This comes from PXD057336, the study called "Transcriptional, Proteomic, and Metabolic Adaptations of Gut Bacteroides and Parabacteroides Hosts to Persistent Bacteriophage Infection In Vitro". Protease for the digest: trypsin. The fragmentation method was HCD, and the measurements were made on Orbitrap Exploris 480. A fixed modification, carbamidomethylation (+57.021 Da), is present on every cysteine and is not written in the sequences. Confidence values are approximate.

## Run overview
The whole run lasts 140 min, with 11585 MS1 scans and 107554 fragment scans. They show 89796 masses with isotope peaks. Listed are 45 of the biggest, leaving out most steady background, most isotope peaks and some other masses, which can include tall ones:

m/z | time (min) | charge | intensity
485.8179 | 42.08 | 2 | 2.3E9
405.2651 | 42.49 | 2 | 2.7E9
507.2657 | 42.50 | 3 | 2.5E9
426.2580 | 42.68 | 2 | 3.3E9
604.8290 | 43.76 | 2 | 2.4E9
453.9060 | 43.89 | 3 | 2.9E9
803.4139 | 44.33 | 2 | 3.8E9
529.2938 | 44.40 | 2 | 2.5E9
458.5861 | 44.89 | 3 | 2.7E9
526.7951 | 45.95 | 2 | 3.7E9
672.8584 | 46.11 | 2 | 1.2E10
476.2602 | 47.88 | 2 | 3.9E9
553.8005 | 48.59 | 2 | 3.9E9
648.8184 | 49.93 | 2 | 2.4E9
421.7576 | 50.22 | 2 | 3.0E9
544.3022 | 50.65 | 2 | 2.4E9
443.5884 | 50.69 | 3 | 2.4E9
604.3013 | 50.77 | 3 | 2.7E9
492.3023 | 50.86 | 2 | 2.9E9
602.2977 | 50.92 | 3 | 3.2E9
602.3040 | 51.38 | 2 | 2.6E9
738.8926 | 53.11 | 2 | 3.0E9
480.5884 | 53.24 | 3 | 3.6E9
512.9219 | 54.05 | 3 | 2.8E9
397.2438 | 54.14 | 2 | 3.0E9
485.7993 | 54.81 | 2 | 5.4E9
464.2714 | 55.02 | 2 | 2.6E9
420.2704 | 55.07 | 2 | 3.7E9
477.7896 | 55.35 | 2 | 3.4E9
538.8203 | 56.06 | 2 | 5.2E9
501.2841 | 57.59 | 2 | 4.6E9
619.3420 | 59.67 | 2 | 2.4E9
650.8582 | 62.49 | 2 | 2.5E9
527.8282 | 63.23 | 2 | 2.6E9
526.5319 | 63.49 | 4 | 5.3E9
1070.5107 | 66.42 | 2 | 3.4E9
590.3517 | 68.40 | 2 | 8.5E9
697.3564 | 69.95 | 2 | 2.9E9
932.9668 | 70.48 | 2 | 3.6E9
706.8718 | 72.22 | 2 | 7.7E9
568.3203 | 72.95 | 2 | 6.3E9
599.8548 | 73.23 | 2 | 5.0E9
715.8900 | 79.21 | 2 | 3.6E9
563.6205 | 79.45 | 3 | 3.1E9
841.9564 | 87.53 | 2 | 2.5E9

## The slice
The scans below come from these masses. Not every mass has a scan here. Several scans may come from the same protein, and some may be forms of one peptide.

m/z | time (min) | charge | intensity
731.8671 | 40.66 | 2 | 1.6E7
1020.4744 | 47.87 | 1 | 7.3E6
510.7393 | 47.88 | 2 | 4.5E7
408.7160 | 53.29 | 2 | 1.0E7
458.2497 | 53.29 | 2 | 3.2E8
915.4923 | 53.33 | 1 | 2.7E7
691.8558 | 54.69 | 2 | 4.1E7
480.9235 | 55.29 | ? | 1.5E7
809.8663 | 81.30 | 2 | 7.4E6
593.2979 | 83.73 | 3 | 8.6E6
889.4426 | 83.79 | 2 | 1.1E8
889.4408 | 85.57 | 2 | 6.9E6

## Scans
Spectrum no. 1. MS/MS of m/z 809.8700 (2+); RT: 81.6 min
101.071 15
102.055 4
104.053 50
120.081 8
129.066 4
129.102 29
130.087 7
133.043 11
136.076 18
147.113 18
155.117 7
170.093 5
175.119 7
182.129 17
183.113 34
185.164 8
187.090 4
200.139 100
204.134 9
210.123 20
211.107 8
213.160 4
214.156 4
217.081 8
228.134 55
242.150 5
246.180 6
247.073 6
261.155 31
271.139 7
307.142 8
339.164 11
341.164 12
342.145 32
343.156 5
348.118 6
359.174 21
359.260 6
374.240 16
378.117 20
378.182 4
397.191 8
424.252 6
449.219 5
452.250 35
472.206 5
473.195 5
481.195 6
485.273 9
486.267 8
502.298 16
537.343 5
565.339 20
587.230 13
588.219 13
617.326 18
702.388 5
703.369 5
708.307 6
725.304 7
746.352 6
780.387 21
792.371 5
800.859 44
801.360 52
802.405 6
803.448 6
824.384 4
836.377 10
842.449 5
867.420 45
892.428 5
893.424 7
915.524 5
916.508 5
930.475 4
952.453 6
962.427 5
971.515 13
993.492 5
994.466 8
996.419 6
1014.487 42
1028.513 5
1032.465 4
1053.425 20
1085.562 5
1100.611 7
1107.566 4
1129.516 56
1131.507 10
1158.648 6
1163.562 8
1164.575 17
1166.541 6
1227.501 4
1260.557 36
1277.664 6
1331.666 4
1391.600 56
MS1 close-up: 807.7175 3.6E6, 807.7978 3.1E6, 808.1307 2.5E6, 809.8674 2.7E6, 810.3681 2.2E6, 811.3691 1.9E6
Fragment assignments: 147.113 (y1 +K) | 204.134 (y2 +G) | 261.155 (y3 +G) | 374.240 (y4 +L) | 502.298 (y5 +Q) | 617.326 (y6 +D) | 780.387 (y7 +Y) | 867.420 (y8 +S) | 1014.487 (y9 +F) | 1129.516 (y10 +D) | 1260.557 (y11 +M) | 1391.600 (y12 +M) | 228.134 (b2 +QV) | 359.174 (b3 +M) | 129.102 (y1-H2O) | 130.087 (y1-NH3) | 485.273 (y5-NH3) | 210.123 (b2-H2O) | 211.107 (b2-NH3) | 341.164 (b3-H2O) | 342.145 (b3-NH3) | 472.206 (b4-H2O) | 587.230 (b5-H2O) | 588.219 (b5-NH3) | 101.071 (a1) | 200.139 (a2) | 800.859 (precursor-H2O++) | 214.156 (int QL-CO) | 242.150 (int QL) | 247.073 (int MD) | 378.117 (int MMD) | 104.053 (imm. M) | 120.081 (imm. F) | 136.076 (imm. Y) | 801.360 (precursor-H2O++ isotope)
Assignment: QVMMDFSYDQLGGK
ID confidence: 90%

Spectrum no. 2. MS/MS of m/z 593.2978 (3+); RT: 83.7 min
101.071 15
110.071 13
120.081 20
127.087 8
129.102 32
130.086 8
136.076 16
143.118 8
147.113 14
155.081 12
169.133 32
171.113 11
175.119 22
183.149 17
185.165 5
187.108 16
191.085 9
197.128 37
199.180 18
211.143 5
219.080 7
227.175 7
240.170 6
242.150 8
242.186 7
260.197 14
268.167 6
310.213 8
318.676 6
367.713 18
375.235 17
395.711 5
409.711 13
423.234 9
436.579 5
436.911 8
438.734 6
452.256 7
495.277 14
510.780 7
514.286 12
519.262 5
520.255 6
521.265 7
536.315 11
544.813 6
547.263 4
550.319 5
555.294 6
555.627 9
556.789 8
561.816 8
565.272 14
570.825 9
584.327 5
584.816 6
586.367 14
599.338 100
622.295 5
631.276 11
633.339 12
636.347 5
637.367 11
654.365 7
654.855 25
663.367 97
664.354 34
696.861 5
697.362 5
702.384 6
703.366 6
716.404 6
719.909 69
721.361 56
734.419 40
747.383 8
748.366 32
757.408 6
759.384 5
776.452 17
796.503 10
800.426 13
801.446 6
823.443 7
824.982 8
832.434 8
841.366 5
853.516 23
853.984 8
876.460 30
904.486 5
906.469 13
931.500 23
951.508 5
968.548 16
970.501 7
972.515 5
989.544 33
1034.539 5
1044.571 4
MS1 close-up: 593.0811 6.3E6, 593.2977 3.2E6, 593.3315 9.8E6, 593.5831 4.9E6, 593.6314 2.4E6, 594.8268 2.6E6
Fragment assignments: 175.119 (y1 +R) | 423.234 (y3 +FT) | 536.315 (y4 +L) | 637.367 (y5 +T) | 734.419 (y6 +P) | 367.713 (y6++) | 906.469 (y8 +GD) | 227.175 (b2 +LI) | 631.276 (b5 +EDC) | 716.404 (y6-H2O) | 199.180 (a2) | 101.071 (imm. Q) | 120.081 (imm. F)
Assignment: LIEDCIQGDPTLFTR
ID confidence: 90%
Likely co-fragmented peptide: LGHADAVGPILQGIARPVNDLSR (4+, m/z 593.08): 171.113 (b2) | 375.235 (y3) | 565.272 (b6) | 721.361 (b8) | 800.426 (y7) | 931.500 (b10)

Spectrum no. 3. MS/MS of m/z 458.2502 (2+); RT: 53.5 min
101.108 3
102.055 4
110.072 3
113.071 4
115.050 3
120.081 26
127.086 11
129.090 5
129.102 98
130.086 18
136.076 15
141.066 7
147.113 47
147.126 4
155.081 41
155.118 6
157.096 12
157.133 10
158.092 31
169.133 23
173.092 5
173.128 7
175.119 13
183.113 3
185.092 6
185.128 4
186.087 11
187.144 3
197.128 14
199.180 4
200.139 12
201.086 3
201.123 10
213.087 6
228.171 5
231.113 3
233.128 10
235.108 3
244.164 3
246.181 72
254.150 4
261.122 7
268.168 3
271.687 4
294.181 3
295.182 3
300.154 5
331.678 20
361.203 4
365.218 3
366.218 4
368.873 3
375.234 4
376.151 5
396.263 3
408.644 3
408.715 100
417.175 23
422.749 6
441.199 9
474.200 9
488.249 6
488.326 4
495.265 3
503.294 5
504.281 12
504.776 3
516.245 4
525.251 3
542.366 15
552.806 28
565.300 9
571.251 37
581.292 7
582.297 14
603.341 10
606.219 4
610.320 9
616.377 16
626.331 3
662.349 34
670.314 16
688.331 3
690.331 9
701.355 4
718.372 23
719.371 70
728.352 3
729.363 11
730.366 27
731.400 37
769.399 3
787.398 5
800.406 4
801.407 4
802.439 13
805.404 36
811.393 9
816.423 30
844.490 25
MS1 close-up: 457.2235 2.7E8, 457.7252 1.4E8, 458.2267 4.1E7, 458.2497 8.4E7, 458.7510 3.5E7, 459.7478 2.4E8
Fragment assignments: 147.113 (y1 +K) | 246.181 (y2 +V) | 361.203 (y3 +D) | 565.300 (y5 +GF) | 662.349 (y6 +P) | 331.678 (y6++) | 719.371 (y7 +G) | 816.423 (y8 +P) | 408.715 (y8++) | 197.128 (b2 +VP) | 254.150 (b3 +G) | 670.314 (b7) | 129.102 (y1-H2O) | 130.086 (y1-NH3) | 228.171 (y2-H2O) | 701.355 (y7-H2O) | 169.133 (a2) | 417.175 (int PGFD) | 516.245 (int PGFDV) | 571.251 (int PGPGFD) | 101.108 (imm. K) | 120.081 (imm. F)
Assignment: VPGPGFDVK
ID confidence: 99%

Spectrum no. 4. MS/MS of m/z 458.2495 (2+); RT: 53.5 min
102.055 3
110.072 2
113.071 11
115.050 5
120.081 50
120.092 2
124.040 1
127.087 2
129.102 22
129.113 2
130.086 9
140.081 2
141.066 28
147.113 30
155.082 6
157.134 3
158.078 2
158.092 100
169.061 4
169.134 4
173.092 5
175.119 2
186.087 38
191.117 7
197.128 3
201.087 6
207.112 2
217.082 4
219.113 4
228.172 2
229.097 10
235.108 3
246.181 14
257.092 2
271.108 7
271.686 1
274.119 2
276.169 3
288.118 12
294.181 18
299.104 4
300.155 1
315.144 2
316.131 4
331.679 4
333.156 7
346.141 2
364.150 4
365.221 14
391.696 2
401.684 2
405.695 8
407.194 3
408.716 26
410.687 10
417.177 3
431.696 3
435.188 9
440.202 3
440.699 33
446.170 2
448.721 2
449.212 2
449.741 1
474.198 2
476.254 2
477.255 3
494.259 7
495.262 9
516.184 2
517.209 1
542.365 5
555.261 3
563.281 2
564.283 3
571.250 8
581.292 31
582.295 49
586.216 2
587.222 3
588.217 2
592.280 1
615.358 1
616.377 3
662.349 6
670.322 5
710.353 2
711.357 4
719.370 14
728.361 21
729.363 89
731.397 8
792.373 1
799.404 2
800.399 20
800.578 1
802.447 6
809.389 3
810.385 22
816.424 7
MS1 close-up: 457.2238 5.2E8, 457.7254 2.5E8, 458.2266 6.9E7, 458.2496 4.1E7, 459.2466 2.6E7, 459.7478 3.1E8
The same precursor as scan 3 and at about the same time. The peaks in common include that scan's b7, y1, y2, y6, y6++, y7, y8 and y8++.
Fragment assignments: 147.113 (y1 +K) | 246.181 (y2 +V) | 662.349 (y6) | 331.679 (y6++) | 719.370 (y7 +G) | 816.424 (y8 +P) | 408.716 (y8++) | 197.128 (b2 +VP) | 670.322 (b7) | 129.102 (y1-H2O) | 130.086 (y1-NH3) | 228.172 (y2-H2O) | 799.404 (y8-NH3) | 169.134 (a2) | 449.741 (precursor-NH3++) | 120.081 (imm. F)
Assignment: VPGPGFDVK
ID confidence: 98%
Likely co-fragmented peptide: NAFSEAFK (2+, m/z 457.22): 186.087 (b2) | 294.181 (y2) | 333.156 (b3) | 365.221 (y3) | 494.259 (y4) | 581.292 (y5) | 728.361 (y6)

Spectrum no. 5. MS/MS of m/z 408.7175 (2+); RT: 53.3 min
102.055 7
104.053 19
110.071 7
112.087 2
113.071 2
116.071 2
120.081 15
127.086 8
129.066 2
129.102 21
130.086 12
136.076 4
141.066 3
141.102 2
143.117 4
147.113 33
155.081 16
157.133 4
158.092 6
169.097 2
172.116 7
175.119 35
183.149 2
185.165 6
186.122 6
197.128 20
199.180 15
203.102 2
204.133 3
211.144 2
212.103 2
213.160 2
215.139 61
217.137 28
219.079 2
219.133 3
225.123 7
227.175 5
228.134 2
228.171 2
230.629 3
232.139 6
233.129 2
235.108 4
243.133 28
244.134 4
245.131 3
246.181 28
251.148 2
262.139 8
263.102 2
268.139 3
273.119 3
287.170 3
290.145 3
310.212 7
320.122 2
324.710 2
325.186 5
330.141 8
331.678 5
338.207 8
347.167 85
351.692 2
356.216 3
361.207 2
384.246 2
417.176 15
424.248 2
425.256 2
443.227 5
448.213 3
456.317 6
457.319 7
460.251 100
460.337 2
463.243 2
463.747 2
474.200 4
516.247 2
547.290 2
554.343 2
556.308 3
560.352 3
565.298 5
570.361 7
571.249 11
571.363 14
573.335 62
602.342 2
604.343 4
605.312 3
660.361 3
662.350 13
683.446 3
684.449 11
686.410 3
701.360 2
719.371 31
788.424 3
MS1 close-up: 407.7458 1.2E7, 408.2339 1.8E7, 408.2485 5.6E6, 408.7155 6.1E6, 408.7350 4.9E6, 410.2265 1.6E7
Compared with scan 4, this peptide measures about 99.06 Da lighter. The two peak together, so the shorter may have broken off the longer in the ion source. Shared peaks include scan 4's y1, y2, y6, y6++ and y7. Moved by the same mass: that scan's b7 to 571.249 (b6 here).
Fragment assignments: 147.113 (y1 +K) | 246.181 (y2 +V) | 361.207 (y3 +D) | 565.298 (y5 +GF) | 662.350 (y6 +P) | 331.678 (y6++) | 719.371 (y7 +G) | 155.081 (b2 +PG) | 571.249 (b6) | 129.102 (y1-H2O) | 130.086 (y1-NH3) | 228.171 (y2-H2O) | 547.290 (y5-H2O) | 701.360 (y7-H2O) | 127.086 (a2) | 120.081 (imm. F)
Assignment: PGPGFDVK
ID confidence: 99%

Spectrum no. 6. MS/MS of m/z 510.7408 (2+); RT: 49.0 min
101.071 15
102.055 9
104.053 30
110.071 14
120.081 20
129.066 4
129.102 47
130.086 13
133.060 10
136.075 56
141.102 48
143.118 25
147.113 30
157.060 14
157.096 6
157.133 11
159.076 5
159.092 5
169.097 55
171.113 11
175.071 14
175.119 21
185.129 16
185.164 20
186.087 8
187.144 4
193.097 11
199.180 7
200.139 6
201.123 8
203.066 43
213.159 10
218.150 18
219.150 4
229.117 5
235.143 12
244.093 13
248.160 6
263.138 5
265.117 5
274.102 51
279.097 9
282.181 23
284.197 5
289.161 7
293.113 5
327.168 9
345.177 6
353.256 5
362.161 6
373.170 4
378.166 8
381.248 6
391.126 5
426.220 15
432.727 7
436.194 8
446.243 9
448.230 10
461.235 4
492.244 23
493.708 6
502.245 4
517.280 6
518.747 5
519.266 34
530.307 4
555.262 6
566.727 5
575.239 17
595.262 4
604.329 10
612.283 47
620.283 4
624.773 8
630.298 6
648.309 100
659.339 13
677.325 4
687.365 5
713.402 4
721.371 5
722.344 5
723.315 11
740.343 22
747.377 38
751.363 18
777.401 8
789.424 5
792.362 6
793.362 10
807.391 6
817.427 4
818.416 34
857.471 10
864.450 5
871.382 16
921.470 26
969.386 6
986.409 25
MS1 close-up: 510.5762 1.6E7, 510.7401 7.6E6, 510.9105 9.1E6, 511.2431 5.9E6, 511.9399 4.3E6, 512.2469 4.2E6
Fragment assignments: 175.119 (y1 +R) | 448.230 (y3 +SW) | 519.266 (y4 +A) | 648.309 (y5 +E) | 747.377 (y6 +V) | 818.416 (y7 +A) | 203.066 (b2 +SD) | 274.102 (b3 +A) | 373.170 (b4 +V) | 630.298 (y5-H2O) | 175.071 (a2) | 345.177 (a4) | 102.055 (imm. E) | 159.092 (imm. W)
Assignment: SDAVEASWR
ID confidence: 99%
Likely co-fragmented peptide: VGLM(+15.99)NELTK (2+, m/z 510.77): 147.113 (y1) | 157.096 (b2) | 248.160 (y2) | 604.329 (y5) | 751.363 (y6) | 864.450 (y7) | 921.470 (y8)

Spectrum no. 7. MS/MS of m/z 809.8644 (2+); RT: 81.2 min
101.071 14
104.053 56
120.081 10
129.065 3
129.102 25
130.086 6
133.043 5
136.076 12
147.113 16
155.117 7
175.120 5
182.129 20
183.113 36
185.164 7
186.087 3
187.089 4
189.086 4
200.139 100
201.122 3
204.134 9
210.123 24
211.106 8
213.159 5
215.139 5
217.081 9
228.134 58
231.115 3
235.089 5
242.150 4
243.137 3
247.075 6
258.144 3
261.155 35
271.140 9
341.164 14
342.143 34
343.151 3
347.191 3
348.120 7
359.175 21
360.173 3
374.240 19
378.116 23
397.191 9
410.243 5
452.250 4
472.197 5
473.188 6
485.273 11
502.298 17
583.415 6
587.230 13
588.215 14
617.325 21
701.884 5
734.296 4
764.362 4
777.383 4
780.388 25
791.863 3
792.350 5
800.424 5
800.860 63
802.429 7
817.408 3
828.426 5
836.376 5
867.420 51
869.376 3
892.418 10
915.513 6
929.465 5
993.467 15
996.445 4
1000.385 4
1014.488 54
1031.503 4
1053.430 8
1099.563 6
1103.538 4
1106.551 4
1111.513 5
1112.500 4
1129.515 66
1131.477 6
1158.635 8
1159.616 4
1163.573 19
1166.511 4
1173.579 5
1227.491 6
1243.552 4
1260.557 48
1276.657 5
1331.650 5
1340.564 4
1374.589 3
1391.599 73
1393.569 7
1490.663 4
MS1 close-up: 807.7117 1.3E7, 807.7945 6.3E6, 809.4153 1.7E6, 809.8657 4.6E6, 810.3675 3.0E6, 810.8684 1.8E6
Same precursor as scan 1 and at about the same time. Shared peaks include scan 1's y5, y6, y7, y8, y9, y10, y11 and y12.
Fragment assignments: 147.113 (y1 +K) | 204.134 (y2 +G) | 261.155 (y3 +G) | 374.240 (y4 +L) | 502.298 (y5 +Q) | 617.325 (y6 +D) | 780.388 (y7 +Y) | 867.420 (y8 +S) | 1014.488 (y9 +F) | 1129.515 (y10 +D) | 1260.557 (y11 +M) | 1391.599 (y12 +M) | 1490.663 (y13 +V) | 228.134 (b2 +QV) | 359.175 (b3 +M) | 129.102 (y1-H2O) | 130.086 (y1-NH3) | 485.273 (y5-NH3) | 1111.513 (y10-H2O) | 210.123 (b2-H2O) | 211.106 (b2-NH3) | 341.164 (b3-H2O) | 473.188 (b4-NH3) | 587.230 (b5-H2O) | 588.215 (b5-NH3) | 734.296 (b6-H2O) | 1227.491 (b10-H2O) | 1340.564 (b11-H2O) | 101.071 (a1) | 200.139 (a2) | 800.860 (precursor-H2O++) | 231.115 (int VM) | 242.150 (int QL) | 247.075 (int MD) | 378.116 (int MMD) | 104.053 (imm. M) | 120.081 (imm. F) | 136.076 (imm. Y)
Assignment: QVMMDFSYDQLGGK
ID confidence: 99%

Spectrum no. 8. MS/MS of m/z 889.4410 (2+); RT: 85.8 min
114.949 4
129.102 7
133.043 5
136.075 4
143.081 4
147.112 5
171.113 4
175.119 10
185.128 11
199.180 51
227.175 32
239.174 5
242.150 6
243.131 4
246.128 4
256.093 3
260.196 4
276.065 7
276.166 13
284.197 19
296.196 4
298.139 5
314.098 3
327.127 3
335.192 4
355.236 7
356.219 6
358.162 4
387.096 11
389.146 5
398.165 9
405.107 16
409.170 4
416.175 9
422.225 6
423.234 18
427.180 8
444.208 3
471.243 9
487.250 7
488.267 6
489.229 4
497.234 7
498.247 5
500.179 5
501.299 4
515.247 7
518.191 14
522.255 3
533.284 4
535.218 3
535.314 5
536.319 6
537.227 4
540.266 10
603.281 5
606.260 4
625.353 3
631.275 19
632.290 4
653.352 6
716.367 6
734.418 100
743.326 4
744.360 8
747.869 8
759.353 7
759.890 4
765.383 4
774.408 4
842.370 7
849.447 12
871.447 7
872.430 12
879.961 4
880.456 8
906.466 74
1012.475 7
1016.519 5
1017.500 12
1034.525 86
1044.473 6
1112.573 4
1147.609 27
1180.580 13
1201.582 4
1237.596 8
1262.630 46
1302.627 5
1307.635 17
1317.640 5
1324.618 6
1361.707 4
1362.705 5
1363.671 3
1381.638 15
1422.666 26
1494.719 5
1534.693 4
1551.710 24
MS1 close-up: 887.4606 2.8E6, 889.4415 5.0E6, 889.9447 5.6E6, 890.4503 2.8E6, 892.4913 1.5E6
Same neutral mass as scan 2, at another charge, but 2 min later. Shared peaks include scan 2's b2, b5, y1, y3, y4, y6 and y8.
Fragment assignments: 175.119 (y1 +R) | 276.166 (y2 +T) | 423.234 (y3 +F) | 536.319 (y4 +L) | 734.418 (y6 +PT) | 849.447 (y7 +D) | 906.466 (y8 +G) | 1034.525 (y9 +Q) | 1147.609 (y10 +I) | 1307.635 (y11 +C) | 1422.666 (y12 +D) | 1551.710 (y13 +E) | 227.175 (b2 +LI) | 356.219 (b3 +E) | 471.243 (b4 +D) | 631.275 (b5 +C) | 744.360 (b6 +I) | 1044.473 (b9 +QGD) | 1016.519 (y9-H2O) | 1017.500 (y9-NH3) | 1534.693 (y13-NH3) | 199.180 (a2) | 603.281 (a5) | 716.367 (a6) | 242.150 (int IQ) | 276.065 (int DC) | 358.162 (int IED) | 387.096 (int EDC-H2O) | 389.146 (int DCI) | 398.165 (int QGDP) | 405.107 (int EDC) | 518.191 (int IEDC) | 133.043 (imm. C(cam))
Assignment: LIEDCIQGDPTLFTR
ID confidence: 99%

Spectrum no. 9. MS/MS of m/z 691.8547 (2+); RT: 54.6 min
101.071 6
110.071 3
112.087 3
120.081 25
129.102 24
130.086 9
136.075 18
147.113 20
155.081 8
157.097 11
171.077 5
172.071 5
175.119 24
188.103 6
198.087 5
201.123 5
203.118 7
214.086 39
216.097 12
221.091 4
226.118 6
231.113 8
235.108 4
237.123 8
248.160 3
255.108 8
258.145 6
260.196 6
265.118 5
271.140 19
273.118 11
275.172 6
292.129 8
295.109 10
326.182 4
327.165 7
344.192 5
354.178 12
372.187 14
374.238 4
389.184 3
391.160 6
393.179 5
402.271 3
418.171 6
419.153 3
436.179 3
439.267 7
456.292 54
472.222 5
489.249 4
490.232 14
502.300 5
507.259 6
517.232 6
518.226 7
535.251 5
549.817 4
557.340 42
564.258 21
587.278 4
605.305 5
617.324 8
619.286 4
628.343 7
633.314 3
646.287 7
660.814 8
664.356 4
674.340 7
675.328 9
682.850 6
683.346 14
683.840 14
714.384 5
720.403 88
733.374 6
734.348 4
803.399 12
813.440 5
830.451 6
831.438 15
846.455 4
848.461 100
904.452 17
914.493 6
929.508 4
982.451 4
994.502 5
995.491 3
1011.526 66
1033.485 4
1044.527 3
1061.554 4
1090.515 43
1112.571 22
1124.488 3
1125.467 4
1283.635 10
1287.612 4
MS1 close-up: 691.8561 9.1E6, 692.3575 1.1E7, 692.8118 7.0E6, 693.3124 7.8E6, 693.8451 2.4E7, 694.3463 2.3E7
Fragment assignments: 175.119 (y1 +R) | 456.292 (y4 +PAI) | 557.340 (y5 +T) | 720.403 (y6 +Y) | 848.461 (y7 +Q) | 1011.526 (y8 +Y) | 1112.571 (y9 +T) | 1283.635 (y11 +GN) | 157.097 (b2 +VG) | 271.140 (b3 +N) | 372.187 (b4 +T) | 535.251 (b5 +Y) | 439.267 (y4-NH3) | 830.451 (y7-H2O) | 831.438 (y7-NH3) | 994.502 (y8-NH3) | 633.314 (y11-H2O++) | 354.178 (b4-H2O) | 518.226 (b5-NH3) | 646.287 (b6-NH3) | 129.102 (a2) | 344.192 (a4) | 507.259 (a5) | 682.850 (precursor-H2O++) | 683.346 (precursor-NH3++) | 172.071 (int GN) | 188.103 (int NT-CO) | 198.087 (int NT-H2O) | 216.097 (int NT) | 237.123 (int TY-CO) | 255.108 (int GNT-H2O) | 265.118 (int TY) | 273.118 (int GNT) | 292.129 (int YQ) | 393.179 (int TYQ) | 436.179 (int GNTY) | 490.232 (int QYTP) | 101.071 (imm. Q) | 112.087 (imm. R-NH3) | 136.075 (imm. Y)
Assignment: VGNTYQYTPAIR
ID confidence: 99%
Likely co-fragmented peptide: FM(+15.99)GETWDQVQK (2+, m/z 692.81): 147.113 (y1) | 275.172 (y2) | 295.109 (b2) | 374.238 (y3) | 502.300 (y4) | 617.324 (y5) | 803.399 (y6) | 904.452 (y7) | 1090.515 (y9)

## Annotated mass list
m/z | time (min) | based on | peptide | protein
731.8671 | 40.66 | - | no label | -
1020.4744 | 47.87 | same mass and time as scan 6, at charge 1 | SDAVEASWR | zwf
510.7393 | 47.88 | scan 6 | SDAVEASWR | zwf
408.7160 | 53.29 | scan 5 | PGPGFDVK | zwf
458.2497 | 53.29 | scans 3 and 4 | VPGPGFDVK | zwf
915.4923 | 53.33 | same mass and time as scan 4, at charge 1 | VPGPGFDVK | zwf
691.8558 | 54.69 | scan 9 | VGNTYQYTPAIR | BlaI/MecI/CopY family transcriptional regulator (A0A412XYV4)
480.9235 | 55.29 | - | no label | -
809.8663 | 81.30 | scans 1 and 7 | QVMMDFSYDQLGGK | zwf
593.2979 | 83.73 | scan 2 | LIEDCIQGDPTLFTR | zwf
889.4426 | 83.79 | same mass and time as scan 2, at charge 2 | LIEDCIQGDPTLFTR | zwf
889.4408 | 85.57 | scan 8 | LIEDCIQGDPTLFTR | zwf

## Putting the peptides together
- Scans 1, 2, 3, 4, 5, 6, 7 and 8: 5 peptides of Glucose-6-phosphate 1-dehydrogenase (zwf, A0A412XR43, Bacteroides intestinalis). These scans cover residues 384-406 and 415-438 of its 495 residues.